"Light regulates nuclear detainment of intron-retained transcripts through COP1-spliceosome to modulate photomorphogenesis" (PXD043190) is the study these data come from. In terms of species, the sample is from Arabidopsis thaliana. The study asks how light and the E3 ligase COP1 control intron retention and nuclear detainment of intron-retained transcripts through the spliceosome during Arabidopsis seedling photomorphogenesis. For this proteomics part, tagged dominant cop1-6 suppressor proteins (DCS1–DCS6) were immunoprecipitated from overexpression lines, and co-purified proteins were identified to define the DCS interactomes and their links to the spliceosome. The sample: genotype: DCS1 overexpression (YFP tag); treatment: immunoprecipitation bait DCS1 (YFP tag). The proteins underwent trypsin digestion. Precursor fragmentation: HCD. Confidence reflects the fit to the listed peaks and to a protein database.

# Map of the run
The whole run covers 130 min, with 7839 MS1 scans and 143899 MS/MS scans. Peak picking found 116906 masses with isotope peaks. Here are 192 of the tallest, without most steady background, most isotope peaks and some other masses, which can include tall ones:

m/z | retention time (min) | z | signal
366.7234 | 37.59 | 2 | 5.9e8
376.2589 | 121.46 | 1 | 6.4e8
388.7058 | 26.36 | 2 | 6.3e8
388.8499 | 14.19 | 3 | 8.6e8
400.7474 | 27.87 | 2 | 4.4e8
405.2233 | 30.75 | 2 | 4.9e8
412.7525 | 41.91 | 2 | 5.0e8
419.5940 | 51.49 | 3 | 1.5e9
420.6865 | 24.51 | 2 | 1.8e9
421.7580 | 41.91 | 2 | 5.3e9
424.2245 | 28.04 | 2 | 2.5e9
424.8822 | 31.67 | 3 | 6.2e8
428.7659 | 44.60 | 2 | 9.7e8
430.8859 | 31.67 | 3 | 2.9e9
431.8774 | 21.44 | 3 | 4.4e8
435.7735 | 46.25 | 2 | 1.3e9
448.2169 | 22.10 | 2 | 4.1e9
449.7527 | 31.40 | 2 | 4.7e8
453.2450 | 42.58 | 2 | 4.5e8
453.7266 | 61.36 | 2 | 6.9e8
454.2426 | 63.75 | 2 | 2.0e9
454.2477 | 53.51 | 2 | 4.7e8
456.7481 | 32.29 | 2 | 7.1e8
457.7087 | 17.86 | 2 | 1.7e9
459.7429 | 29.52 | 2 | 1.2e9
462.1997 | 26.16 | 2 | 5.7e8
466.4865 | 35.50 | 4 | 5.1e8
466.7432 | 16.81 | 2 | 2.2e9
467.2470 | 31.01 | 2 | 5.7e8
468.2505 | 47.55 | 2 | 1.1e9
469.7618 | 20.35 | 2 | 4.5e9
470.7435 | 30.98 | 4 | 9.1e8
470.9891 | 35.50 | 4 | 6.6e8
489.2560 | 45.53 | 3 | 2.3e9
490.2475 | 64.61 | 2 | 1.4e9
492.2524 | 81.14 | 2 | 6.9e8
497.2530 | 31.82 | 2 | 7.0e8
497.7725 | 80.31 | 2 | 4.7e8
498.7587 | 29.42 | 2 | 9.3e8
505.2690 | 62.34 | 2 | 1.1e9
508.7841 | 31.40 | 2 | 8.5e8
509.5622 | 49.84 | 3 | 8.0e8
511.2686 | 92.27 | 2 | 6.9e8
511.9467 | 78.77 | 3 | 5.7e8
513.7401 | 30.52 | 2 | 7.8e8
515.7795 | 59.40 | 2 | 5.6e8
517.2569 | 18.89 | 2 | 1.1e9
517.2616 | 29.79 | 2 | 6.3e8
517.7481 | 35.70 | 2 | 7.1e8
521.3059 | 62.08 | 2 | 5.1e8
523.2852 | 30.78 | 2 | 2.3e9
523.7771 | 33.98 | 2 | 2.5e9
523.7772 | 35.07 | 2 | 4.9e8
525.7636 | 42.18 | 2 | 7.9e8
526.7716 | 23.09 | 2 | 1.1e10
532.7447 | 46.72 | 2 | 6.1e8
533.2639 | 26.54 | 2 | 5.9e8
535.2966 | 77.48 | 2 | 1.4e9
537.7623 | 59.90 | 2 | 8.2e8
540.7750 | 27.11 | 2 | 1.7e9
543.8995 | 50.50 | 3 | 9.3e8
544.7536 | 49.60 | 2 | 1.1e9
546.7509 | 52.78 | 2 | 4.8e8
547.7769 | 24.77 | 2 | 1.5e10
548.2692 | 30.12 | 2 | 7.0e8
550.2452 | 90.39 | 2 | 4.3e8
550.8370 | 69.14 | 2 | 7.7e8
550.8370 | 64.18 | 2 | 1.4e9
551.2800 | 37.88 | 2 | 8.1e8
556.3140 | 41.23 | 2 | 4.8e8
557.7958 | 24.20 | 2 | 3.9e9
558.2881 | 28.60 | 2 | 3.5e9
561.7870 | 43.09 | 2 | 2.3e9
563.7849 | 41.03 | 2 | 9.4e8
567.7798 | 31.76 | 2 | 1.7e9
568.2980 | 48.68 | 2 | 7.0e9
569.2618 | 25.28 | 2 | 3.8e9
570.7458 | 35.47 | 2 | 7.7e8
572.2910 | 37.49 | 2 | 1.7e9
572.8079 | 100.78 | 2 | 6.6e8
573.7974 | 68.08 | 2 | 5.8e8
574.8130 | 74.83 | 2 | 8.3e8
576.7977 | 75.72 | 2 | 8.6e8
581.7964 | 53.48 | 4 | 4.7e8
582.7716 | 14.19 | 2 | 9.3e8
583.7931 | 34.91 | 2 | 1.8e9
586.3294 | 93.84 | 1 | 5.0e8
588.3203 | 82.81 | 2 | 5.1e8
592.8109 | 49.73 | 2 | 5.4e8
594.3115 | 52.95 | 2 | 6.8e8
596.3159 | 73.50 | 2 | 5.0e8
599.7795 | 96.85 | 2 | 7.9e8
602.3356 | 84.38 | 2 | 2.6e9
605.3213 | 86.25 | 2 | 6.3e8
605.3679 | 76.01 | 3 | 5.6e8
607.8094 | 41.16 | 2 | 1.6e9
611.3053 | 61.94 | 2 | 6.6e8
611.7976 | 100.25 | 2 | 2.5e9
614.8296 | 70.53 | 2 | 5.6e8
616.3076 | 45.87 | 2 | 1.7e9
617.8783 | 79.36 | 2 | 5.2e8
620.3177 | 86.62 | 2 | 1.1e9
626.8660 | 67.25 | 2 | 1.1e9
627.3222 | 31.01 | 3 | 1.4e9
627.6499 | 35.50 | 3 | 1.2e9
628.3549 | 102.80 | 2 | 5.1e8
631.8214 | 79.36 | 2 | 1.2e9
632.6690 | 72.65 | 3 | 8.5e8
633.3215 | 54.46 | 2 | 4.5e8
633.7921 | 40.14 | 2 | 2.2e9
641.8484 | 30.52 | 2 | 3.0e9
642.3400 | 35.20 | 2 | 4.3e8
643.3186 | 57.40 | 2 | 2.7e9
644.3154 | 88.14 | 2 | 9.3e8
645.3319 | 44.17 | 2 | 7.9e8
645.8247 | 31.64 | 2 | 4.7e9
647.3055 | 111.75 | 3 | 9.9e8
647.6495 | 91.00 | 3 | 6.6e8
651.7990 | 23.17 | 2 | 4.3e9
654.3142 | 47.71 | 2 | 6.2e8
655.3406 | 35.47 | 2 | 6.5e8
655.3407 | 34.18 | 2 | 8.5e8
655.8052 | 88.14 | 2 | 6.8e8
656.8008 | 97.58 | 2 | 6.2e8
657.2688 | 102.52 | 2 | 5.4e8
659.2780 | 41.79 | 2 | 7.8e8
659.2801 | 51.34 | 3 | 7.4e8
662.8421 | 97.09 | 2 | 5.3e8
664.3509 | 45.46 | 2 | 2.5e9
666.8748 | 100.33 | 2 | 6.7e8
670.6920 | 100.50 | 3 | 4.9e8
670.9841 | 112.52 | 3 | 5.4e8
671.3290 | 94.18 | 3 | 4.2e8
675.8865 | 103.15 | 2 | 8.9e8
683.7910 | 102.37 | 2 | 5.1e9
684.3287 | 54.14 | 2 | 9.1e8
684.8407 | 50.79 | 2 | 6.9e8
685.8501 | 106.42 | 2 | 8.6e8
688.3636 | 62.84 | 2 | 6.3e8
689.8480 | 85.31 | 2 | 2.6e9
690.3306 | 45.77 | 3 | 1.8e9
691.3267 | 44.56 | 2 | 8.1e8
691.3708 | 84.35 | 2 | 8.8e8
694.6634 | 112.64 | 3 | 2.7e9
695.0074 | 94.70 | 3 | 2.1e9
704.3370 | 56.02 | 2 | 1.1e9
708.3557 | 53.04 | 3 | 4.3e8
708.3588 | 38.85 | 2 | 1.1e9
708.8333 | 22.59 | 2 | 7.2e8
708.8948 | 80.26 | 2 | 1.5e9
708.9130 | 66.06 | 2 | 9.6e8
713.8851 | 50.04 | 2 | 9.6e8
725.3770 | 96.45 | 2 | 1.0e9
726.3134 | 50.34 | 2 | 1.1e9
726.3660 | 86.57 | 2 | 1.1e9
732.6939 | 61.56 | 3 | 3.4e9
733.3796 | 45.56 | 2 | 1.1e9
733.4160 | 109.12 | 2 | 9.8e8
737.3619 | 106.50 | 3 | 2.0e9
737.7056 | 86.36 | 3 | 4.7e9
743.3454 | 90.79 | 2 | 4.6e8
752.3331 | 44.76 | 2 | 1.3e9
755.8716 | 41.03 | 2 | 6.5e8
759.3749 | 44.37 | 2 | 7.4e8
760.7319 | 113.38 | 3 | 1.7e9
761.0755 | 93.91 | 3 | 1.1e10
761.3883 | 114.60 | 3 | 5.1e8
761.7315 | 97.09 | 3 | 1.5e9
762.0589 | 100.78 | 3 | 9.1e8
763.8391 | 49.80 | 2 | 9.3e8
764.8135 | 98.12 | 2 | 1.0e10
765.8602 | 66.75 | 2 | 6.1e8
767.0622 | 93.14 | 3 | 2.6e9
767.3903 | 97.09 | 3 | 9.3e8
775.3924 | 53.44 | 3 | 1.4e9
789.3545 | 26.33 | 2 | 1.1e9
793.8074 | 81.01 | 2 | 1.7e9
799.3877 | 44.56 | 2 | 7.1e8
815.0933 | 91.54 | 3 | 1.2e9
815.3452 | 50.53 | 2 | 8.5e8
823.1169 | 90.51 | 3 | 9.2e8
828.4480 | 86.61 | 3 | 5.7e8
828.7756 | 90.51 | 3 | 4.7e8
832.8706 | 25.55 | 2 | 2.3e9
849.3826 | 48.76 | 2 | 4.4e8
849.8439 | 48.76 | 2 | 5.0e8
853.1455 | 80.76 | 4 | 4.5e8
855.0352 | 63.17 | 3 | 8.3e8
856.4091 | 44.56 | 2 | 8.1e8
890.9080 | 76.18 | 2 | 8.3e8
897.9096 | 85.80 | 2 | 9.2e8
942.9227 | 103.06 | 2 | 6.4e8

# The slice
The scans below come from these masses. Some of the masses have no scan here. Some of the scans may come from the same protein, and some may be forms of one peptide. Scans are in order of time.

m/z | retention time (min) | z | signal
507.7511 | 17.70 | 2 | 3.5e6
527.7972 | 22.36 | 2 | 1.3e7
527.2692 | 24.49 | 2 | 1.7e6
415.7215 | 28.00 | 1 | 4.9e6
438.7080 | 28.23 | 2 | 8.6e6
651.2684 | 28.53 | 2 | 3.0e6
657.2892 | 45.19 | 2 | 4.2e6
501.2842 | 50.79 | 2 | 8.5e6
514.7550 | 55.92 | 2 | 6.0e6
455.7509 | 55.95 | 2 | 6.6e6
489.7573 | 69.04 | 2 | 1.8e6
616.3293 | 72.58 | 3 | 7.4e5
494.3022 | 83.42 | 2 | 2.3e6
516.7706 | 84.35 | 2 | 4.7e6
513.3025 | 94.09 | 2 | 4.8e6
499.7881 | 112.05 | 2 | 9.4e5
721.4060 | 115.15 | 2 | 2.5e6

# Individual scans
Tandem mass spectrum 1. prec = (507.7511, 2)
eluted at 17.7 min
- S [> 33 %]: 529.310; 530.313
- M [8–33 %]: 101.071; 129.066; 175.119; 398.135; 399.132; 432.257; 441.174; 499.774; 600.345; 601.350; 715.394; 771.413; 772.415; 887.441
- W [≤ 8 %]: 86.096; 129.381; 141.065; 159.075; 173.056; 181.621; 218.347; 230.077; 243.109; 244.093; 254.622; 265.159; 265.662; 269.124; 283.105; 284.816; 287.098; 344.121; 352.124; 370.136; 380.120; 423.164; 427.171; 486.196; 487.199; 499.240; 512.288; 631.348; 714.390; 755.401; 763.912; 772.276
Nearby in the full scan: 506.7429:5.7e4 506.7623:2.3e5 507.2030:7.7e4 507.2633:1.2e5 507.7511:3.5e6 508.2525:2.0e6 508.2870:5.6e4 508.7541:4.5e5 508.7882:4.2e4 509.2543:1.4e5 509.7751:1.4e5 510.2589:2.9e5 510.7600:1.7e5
Interpreted peaks: Imm-L/I = 86.096 | a2+ = 101.071 | b2+ = 129.066 | int(GD) = 173.056 | y1+ = 175.119 | int(GDG) = 230.077 | int(GNA) = 243.109 | b3+ = 244.093 | y5++ = 265.159 | b4-H2O+ = 283.105 | int(DGN) = 287.098 | int(GDGN) = 344.121 | b5-NH3+ = 398.135 | y4+ = 432.257 | b6+ = 486.196 | parent-NH3++ = 499.240 | y5-NH3+ = 512.288 | y5+ = 529.310 | y6+ = 600.345 | y7+ = 714.390 | y8+ = 771.413
Peptide matches:
* AGDGNAPGSIR, near certain
Source protein: MLP-like protein 423 (MLP423, Q93VR4)

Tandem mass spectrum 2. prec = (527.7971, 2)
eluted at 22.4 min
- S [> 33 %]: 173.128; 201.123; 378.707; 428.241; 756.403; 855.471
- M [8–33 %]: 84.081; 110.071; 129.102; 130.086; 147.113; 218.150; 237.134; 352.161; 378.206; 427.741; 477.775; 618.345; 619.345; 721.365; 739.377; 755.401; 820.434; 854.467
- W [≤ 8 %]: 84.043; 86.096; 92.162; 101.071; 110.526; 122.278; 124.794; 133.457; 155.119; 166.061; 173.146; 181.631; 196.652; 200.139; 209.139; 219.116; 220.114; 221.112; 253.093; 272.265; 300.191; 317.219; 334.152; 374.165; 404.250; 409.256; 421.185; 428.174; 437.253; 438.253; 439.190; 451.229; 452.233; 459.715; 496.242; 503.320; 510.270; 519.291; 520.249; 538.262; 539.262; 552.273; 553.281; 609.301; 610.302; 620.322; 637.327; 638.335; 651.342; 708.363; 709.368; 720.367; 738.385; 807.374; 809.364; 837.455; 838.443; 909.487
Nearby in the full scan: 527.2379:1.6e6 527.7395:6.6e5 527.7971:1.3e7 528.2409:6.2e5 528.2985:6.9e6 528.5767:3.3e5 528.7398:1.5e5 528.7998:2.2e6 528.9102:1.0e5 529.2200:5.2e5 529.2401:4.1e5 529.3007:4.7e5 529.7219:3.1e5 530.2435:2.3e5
Interpreted peaks: Imm-K-NH3 = 84.081 | Imm-H = 110.071 | y1-H2O+ = 129.102 | y1-NH3+ = 130.086 | y1+ = 147.113 | a2+ = 173.128 | y2-H2O+ = 200.139 | b2+ = 201.123 | int(VH-CO) = 209.139 | y2+ = 218.150 | int(VH) = 237.134 | int(HD) = 253.093 | b3+ = 300.191 | y3+ = 317.219 | int(VHD) = 352.161 | y7++ = 378.206 | y4+ = 404.250 | a4+ = 409.256 | y8++ = 427.741 | b4+ = 437.253 | int(HDVS) = 439.190 | int(VVHD) = 451.229 | y5+ = 503.320 | parent-NH3++ = 519.291 | b5+ = 552.273 | y6+ = 618.345 | b6+ = 651.342 | b7-H2O+ = 720.367 | b7+ = 738.385 | y7+ = 755.401 | b8+ = 837.455 | y8+ = 854.467
Peptide matches:
* TVVHDVSVAK, near certain
Source protein: Alcohol dehydrogenase class-3 (ADH2, Q96533)

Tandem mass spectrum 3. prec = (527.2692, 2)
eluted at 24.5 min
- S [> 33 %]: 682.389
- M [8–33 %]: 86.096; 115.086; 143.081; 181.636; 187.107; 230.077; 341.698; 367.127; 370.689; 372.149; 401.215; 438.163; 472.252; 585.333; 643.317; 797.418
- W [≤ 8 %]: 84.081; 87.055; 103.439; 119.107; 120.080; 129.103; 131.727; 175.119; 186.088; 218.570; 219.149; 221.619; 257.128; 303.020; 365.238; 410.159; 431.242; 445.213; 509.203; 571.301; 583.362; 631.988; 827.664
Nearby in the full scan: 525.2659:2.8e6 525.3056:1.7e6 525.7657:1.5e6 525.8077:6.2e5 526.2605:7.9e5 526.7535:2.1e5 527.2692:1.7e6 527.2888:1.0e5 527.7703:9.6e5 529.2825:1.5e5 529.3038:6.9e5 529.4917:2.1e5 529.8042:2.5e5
Interpreted peaks: Imm-L/I = 86.096 | Imm-N = 87.055 | a2+ = 115.086 | b2+ = 143.081 | y1+ = 175.119 | int(AN) = 186.088 | int(ND) = 230.077 | b3+ = 257.128 | y6++ = 341.698 | b4+ = 372.149 | y3+ = 401.215 | y4+ = 472.252 | y5+ = 585.333 | y6+ = 682.389 | y7+ = 797.418
Peptide matches:
* AANDPIAPER, near certain
Source protein: hypothetical protein (AT9943_LOCUS13278, A0A7G2EVQ0)

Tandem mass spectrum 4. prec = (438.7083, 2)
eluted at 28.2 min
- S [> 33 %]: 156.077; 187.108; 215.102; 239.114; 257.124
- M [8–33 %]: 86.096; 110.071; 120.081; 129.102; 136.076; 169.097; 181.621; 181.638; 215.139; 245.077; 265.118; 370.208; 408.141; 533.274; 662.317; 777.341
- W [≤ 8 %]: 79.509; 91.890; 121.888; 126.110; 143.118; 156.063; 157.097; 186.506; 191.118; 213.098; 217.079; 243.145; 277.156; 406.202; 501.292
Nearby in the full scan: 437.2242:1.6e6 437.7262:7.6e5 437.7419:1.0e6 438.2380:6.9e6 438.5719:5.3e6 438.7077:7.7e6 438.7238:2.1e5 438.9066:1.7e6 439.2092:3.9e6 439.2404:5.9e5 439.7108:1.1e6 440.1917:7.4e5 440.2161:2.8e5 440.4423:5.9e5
Interpreted peaks: Imm-L/I = 86.096 | Imm-H = 110.071 | Imm-Y = 136.076 | y1+ = 156.077 | a2+ = 187.108 | b2+ = 215.102 | int(IT) = 215.139 | y2-H2O+ = 239.114 | int(DE) = 245.077 | y2+ = 257.124 | int(YI) = 277.156 | y3+ = 370.208 | int(DEY) = 408.141 | y4+ = 533.274 | y5+ = 662.317 | y6+ = 777.341
Peptide matches:
* VDEYITH, near certain
Source protein: Alcohol dehydrogenase class-3 (ADH2, Q96533)

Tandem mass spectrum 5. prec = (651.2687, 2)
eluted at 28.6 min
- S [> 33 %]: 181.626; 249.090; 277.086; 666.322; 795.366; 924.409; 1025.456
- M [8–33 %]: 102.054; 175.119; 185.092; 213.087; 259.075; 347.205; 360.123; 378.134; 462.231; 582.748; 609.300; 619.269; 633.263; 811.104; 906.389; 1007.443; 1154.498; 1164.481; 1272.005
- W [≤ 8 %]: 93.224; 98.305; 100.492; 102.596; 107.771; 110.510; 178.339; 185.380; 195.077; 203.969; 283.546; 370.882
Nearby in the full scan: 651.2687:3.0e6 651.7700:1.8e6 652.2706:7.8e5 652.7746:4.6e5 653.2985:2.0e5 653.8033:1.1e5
Interpreted peaks: Imm-E = 102.054 | y1+ = 175.119 | b2-CH4SO+ = 213.087 | a2+ = 249.090 | b2-H2O+ = 259.075 | b2+ = 277.086 | y3+ = 347.205 | b3-H2O+ = 360.123 | b3+ = 378.134 | y4+ = 462.231 | y5+ = 609.300 | parent-CH4SO++ = 619.269 | y6+ = 666.322 | y7+ = 795.366 | y8-H2O+ = 906.389 | y8+ = 924.409 | y9-H2O+ = 1007.443 | y9+ = 1025.456 | y10+ = 1154.498
Peptide matches:
* M[Oxidation]ETEEGFDATR, near certain
Source protein: Protein transport protein SEC23 F (SEC23F, Q8VXX0) (or a close relative)

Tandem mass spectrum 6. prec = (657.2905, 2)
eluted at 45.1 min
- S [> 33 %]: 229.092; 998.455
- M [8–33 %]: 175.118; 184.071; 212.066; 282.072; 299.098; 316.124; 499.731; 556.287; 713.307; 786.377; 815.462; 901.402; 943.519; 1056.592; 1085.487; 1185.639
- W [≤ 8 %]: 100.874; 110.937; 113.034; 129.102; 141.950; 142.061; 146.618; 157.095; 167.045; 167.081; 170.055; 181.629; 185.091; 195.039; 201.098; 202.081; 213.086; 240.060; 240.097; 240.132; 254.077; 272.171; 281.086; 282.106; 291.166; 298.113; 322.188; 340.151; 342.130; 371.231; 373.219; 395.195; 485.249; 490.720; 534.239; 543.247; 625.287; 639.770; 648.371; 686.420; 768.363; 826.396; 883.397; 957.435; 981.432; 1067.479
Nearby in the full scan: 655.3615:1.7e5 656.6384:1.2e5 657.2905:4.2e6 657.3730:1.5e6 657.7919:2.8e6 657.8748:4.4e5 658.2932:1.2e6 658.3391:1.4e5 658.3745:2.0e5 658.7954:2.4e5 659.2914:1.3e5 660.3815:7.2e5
Interpreted peaks: int(SP-CO) = 157.095 | int(SP-H2O) = 167.081 | y1+ = 175.118 | int(NS-H2O) = 184.071 | int(SP) = 185.091 | a2+ = 201.098 | int(NS) = 202.081 | b2-NH3+ = 212.066 | int(PD) = 213.086 | b2+ = 229.092 | b3-H2O+ = 298.113 | b3-NH3+ = 299.098 | b3+ = 316.124 | y2+ = 322.188 | int(PDE) = 342.130 | y3+ = 485.249 | y8-H2O++ = 490.720 | y8++ = 499.731 | y9-H2O++ = 534.239 | y9++ = 543.247 | y4+ = 556.287 | y6-H2O+ = 768.363 | y6+ = 786.377 | y7-H2O+ = 883.397 | y7+ = 901.402 | y8-NH3+ = 981.432 | y8+ = 998.455 | y9-H2O+ = 1067.479 | y9+ = 1085.487
Peptide matches:
* NNSPDETAYFR, near certain
Source protein: Protein transport protein SEC23 F (SEC23F, Q8VXX0) (or a close relative)

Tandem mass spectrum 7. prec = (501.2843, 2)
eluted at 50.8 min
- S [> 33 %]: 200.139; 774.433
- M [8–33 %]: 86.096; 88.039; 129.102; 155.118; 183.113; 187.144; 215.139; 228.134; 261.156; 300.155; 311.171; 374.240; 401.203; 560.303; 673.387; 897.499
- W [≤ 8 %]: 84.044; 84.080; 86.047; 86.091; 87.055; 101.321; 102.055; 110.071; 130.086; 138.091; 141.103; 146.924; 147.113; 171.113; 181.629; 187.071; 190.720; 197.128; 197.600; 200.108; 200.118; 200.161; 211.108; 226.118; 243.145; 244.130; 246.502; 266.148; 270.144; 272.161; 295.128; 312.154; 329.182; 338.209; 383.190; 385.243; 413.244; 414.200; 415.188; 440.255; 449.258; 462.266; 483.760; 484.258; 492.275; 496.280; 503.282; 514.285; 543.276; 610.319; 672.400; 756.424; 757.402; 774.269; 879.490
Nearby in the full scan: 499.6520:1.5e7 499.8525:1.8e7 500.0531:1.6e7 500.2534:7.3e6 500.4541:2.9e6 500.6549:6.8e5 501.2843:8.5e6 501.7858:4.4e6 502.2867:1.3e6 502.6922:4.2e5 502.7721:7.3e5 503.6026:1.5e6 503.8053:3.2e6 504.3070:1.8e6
Interpreted peaks: Imm-E-H2O = 84.044 | Imm-K-NH3 = 84.080 | Imm-L/I = 86.096 | a1+ = 87.055 | Imm-E = 102.055 | y1-H2O+ = 129.102 | y1-NH3+ = 130.086 | y1+ = 147.113 | int(LG) = 171.113 | int(GE) = 187.071 | int(LT-CO) = 187.144 | int(LT-H2O) = 197.128 | a2+ = 200.139 | b2-NH3+ = 211.108 | int(LT) = 215.139 | b2+ = 228.134 | y2-H2O+ = 243.145 | y2-NH3+ = 244.130 | y2+ = 261.156 | int(TLG) = 272.161 | int(LGE) = 300.155 | b3-H2O+ = 311.171 | b3-NH3+ = 312.154 | b3+ = 329.182 | y3+ = 374.240 | int(LTLG) = 385.243 | int(TLGE) = 401.203 | int(GEIN) = 414.200 | parent-H2O++ = 492.275 | y4+ = 503.282 | y5-NH3+ = 543.276 | y5+ = 560.303 | b6-H2O+ = 610.319 | y6+ = 673.387 | y7-H2O+ = 756.424 | y7-NH3+ = 757.402 | y7+ = 774.433
Peptide matches:
* NLTLGEINK, near certain
Source protein: Alcohol dehydrogenase class-3 (ADH2, Q96533)

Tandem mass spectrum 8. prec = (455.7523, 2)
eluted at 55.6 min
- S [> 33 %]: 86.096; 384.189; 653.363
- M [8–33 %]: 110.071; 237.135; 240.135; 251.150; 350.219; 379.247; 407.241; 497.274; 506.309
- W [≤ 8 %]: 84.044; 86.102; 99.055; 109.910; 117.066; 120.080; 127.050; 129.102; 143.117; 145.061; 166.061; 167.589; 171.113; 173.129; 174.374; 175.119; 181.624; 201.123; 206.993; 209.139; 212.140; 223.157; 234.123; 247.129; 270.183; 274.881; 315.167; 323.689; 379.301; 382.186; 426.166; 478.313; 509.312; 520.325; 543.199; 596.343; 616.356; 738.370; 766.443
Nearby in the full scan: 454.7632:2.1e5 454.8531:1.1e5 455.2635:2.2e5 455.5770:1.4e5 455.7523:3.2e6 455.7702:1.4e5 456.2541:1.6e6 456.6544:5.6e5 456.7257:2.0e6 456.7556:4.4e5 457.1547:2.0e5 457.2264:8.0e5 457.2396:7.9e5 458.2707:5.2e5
Interpreted peaks: Imm-E-H2O = 84.044 | Imm-L/I = 86.096 | Imm-H = 110.071 | int(SG-CO) = 117.066 | int(SG-H2O) = 127.050 | a2+ = 143.117 | int(SG) = 145.061 | b2+ = 171.113 | int(LS-CO) = 173.129 | int(LS) = 201.123 | int(HV-CO) = 209.139 | int(LH-CO) = 223.157 | int(HV) = 237.135 | b3-H2O+ = 240.135 | y2+ = 247.129 | int(LH) = 251.150 | int(GVL) = 270.183 | b4+ = 315.167 | b7-H2O++ = 323.689 | int(VLH) = 350.219 | y3+ = 384.189 | int(GVLH) = 407.241 | y4+ = 497.274 | b6-H2O+ = 509.312 | y5+ = 596.343 | y6+ = 653.363
Peptide matches:
* GLSGVLHVE, near certain
Source protein: MLP-like protein 423 (MLP423, Q93VR4)

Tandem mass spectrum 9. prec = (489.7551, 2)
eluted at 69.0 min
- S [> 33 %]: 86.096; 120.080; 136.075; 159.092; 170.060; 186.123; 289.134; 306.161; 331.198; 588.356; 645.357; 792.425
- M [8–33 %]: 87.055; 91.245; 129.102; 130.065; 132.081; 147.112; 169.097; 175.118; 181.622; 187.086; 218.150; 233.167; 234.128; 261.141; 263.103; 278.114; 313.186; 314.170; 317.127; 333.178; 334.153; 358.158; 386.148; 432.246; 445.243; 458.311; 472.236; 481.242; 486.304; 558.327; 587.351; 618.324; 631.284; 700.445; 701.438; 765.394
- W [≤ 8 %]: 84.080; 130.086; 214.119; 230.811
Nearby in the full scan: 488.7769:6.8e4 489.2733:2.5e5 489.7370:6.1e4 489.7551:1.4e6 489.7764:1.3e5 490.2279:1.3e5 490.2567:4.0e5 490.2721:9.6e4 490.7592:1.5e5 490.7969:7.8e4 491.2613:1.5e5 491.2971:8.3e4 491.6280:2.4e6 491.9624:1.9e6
Interpreted peaks: Imm-K-NH3 = 84.080 | Imm-L/I = 86.096 | Imm-N = 87.055 | Imm-F = 120.080 | y1-H2O+ = 129.102 | y1-NH3+ = 130.086 | y1+ = 147.112 | Imm-W = 159.092 | y4-H2O++ = 214.119 | a2+ = 306.161 | y3-H2O+ = 313.186 | y3-NH3+ = 314.170 | y3+ = 331.198 | b2+ = 334.153 | y4+ = 445.243 | parent-NH3++ = 481.242 | y5+ = 558.327 | b5-NH3+ = 631.284 | y6+ = 645.357 | y7+ = 792.425
Peptide matches:
* WFSLNPSK, near certain
Source protein: Bifunctional aspartokinase/homoserine dehydrogenase 2, chloroplastic (AKHSDH2, O81852)

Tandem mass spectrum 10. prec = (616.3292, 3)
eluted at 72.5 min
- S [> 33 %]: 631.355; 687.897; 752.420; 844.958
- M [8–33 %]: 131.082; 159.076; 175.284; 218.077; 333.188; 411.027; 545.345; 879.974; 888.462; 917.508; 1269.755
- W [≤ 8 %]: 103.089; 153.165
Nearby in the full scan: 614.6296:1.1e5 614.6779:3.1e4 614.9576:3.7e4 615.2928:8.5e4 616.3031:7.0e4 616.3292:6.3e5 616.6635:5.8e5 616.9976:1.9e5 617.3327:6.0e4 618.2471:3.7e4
Interpreted peaks: a2+ = 131.082 | b2+ = 159.076 | y3+ = 333.188 | y5+ = 545.345 | y11++ = 631.355 | y12++ = 687.897 | y13++ = 752.420 | y15++ = 844.958 | y16++ = 888.462
Peptide matches:
* ASGQEISTRPFQLVTGR, near certain
Source protein: Alcohol dehydrogenase class-3 (ADH2, Q96533)

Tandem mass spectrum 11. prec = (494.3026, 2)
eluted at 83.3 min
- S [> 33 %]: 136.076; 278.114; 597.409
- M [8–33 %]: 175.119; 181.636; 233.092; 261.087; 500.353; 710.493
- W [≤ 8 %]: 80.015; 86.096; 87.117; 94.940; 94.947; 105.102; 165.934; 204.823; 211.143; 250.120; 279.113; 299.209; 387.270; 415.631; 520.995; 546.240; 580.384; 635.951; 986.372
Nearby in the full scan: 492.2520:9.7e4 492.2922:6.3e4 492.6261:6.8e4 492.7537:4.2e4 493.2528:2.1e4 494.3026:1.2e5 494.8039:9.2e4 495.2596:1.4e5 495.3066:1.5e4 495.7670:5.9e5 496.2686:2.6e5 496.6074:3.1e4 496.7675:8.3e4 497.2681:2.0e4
Interpreted peaks: Imm-L/I = 86.096 | Imm-Y = 136.076 | y1+ = 175.119 | int(IP) = 211.143 | a2+ = 250.120 | b2-NH3+ = 261.087 | b2+ = 278.114 | y5++ = 299.209 | y3+ = 387.270 | y4+ = 500.353 | y5-NH3+ = 580.384 | y5+ = 597.409 | y6+ = 710.493
Peptide matches:
* YNIPIVIR, near certain
Source protein: Bifunctional aspartokinase/homoserine dehydrogenase 2, chloroplastic (AKHSDH2, O81852)

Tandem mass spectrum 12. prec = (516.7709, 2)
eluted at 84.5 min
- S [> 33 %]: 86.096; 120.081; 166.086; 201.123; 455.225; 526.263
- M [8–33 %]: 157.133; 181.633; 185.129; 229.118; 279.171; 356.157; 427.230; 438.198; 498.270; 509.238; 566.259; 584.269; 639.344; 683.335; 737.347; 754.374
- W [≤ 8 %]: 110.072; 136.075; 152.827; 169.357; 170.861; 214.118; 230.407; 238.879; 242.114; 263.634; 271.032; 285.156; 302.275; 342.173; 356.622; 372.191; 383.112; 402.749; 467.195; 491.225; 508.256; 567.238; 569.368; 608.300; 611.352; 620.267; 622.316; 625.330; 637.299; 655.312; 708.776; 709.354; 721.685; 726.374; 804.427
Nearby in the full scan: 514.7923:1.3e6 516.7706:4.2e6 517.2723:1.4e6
Interpreted peaks: Imm-L/I = 86.096 | Imm-F = 120.081 | int(AI-CO) = 157.133 | y1+ = 166.086 | int(AI) = 185.129 | a2+ = 201.123 | int(NV) = 214.118 | b2+ = 229.118 | int(PGS) = 242.114 | y2+ = 279.171 | int(NVA) = 285.156 | int(PGSN) = 356.157 | int(SNVA) = 372.191 | int(PGSNV) = 455.225 | parent-NH3++ = 508.256 | int(PGSNVA) = 526.263 | b6-H2O+ = 566.259 | b6-NH3+ = 567.238 | b6+ = 584.269 | b7+ = 683.335 | a8+ = 726.374 | b8-NH3+ = 737.347 | b8+ = 754.374 | y8+ = 804.427
Peptide matches:
* VEPGSNVAIF, near certain
Source protein: Alcohol dehydrogenase class-3 (ADH2, Q96533)

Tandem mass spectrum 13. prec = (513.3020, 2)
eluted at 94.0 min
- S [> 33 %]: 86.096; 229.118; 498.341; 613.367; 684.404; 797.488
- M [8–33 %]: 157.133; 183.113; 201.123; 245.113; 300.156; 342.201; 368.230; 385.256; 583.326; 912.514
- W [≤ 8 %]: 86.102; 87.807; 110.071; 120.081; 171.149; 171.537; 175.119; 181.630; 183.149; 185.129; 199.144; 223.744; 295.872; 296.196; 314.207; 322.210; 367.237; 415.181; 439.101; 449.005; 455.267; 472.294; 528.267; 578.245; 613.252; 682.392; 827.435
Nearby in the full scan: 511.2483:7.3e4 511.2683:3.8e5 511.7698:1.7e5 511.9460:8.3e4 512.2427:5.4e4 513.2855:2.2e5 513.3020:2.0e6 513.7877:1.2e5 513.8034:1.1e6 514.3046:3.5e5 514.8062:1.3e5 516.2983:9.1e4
Interpreted peaks: Imm-L/I = 86.096 | int(LA-CO) = 157.133 | y1+ = 175.119 | int(LA) = 185.129 | a2+ = 201.123 | b2+ = 229.118 | int(DLA) = 300.156 | a3+ = 314.207 | b3+ = 342.201 | y3-NH3+ = 368.230 | y3+ = 385.256 | int(DLAD) = 415.181 | y4+ = 498.341 | b5+ = 528.267 | y5+ = 613.367 | y6+ = 684.404 | y7+ = 797.488 | y8+ = 912.514
Peptide matches:
* LDLADLPIR, near certain
Source protein: Bifunctional aspartokinase/homoserine dehydrogenase 2, chloroplastic (AKHSDH2, O81852)

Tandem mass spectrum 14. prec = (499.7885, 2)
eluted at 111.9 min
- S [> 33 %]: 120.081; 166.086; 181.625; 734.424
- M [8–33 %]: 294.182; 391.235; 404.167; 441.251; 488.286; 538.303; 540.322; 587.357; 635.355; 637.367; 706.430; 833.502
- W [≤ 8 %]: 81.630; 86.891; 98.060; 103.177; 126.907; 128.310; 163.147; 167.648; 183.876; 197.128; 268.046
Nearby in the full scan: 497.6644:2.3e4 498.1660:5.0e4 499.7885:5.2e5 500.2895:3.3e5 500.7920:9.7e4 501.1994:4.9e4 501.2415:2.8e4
Interpreted peaks: Imm-F = 120.081 | y1+ = 166.086 | b2+ = 197.128 | b3+ = 294.182 | b4+ = 391.235 | int(PPVF) = 441.251 | b5+ = 488.286 | int(PPPVF) = 538.303 | int(PPVFV) = 540.322 | b6+ = 587.357 | int(PPPPVF) = 635.355 | int(PPPVFV) = 637.367 | a7+ = 706.430 | b7+ = 734.424 | b8+ = 833.502
Peptide matches:
* VPPPPVFVF, very likely
Source protein: Protein transport protein SEC23 F (SEC23F, Q8VXX0)

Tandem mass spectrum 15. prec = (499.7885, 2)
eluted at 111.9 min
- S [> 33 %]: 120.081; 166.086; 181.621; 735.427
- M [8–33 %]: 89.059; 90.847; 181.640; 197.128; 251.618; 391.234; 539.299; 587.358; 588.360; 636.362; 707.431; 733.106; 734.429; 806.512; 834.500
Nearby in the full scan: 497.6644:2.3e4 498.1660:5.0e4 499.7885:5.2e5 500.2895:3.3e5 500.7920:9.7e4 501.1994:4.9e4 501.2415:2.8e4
Same precursor as scan 14 and at about the same time. The peaks in common include scan 14's b2+, b4+, b6+, b7+ and y1+.
Interpreted peaks: Imm-F = 120.081 | y1+ = 166.086 | b2+ = 197.128 | b4+ = 391.234 | b6+ = 587.358 | b7+ = 734.429
Peptide matches:
* VPPPPVFVF, near certain
Source protein: Protein transport protein SEC23 F (SEC23F, Q8VXX0)

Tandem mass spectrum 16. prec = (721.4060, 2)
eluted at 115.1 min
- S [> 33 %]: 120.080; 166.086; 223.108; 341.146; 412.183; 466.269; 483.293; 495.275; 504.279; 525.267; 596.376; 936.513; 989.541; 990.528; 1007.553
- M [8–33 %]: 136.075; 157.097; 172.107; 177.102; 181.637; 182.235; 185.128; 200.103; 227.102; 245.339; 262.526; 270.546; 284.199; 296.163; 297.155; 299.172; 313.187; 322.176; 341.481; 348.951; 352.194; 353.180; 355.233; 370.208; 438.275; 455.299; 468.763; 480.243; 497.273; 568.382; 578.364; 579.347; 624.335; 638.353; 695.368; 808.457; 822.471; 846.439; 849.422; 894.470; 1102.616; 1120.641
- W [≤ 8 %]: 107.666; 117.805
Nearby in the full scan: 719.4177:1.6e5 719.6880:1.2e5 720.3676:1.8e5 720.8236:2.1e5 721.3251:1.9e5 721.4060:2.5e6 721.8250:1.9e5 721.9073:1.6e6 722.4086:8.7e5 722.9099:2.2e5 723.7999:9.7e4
Interpreted peaks: Imm-F = 120.080 | int(VG) = 157.097 | y1+ = 166.086 | a2+ = 172.107 | int(AI) = 185.128 | b2+ = 200.103 | y2+ = 223.108 | int(PE) = 227.102 | int(IGL) = 284.199 | b3-NH3+ = 296.163 | int(NAL) = 299.172 | b3+ = 313.187 | y3+ = 322.176 | int(PEN) = 341.146 | b4-NH3+ = 353.180 | int(AIGL) = 355.233 | b4+ = 370.208 | int(PENA) = 412.183 | a5+ = 455.299 | b5-NH3+ = 466.269 | b5+ = 483.293 | int(PENAL) = 525.267 | a6+ = 568.382 | b6-H2O+ = 578.364 | b6-NH3+ = 579.347 | b6+ = 596.376 | int(PENALV) = 624.335 | b8+ = 822.471 | y8+ = 846.439 | b9+ = 936.513 | b10-H2O+ = 989.541 | b10-NH3+ = 990.528 | b10+ = 1007.553 | b11-H2O+ = 1102.616 | b11+ = 1120.641
Peptide matches:
* QAIGLLPENALVGF, near certain
Source protein: Protein transport protein SEC23 F (SEC23F, Q8VXX0) (or a close relative)

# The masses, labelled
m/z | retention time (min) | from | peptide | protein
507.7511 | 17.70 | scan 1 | AGDGNAPGSIR | MLP423
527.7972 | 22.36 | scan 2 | TVVHDVSVAK | ADH2
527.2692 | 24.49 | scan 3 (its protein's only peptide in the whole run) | AANDPIAPER | hypothetical protein (A0A7G2EVQ0) (rests on one peptide)
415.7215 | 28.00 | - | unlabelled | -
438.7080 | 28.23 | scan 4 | VDEYITH | ADH2
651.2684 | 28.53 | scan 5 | M[Oxidation]ETEEGFDATR | SEC23F (or a close relative)
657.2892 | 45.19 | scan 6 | NNSPDETAYFR | SEC23F (or a close relative)
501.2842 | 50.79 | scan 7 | NLTLGEINK | ADH2
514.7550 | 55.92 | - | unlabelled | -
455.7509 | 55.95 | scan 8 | GLSGVLHVE | MLP423
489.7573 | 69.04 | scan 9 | WFSLNPSK | AKHSDH2
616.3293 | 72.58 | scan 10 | ASGQEISTRPFQLVTGR | ADH2
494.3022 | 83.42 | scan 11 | YNIPIVIR | AKHSDH2
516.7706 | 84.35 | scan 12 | VEPGSNVAIF | ADH2
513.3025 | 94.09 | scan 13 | LDLADLPIR | AKHSDH2
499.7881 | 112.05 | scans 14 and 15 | VPPPPVFVF | SEC23F
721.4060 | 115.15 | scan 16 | QAIGLLPENALVGF | SEC23F (or a close relative)

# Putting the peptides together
- Scans 1 and 8: 2 peptides of MLP-like protein 423 (MLP423, Q93VR4). These scans cover residues 2-10 and 46-56 of its 155 residues.
- Scans 2, 4, 7, 10 and 12: 5 peptides of Alcohol dehydrogenase class-3 (ADH2, Q96533). These scans cover residues 153-162, 192-201, 299-315 and 345-360 of its 379 residues.
- Scans 5, 6, 14, 15 and 16: 4 peptides of Protein transport protein SEC23 F (SEC23F, Q8VXX0). These scans cover residues 130-138, 158-171, 544-554 and 604-614 of its 772 residues. 3 of the peptides could also come from a close relative.
- Scans 9, 11 and 13: 3 peptides of Bifunctional aspartokinase/homoserine dehydrogenase 2, chloroplastic (AKHSDH2, O81852). These scans cover residues 263-270, 363-370 and 788-796 of its 916 residues.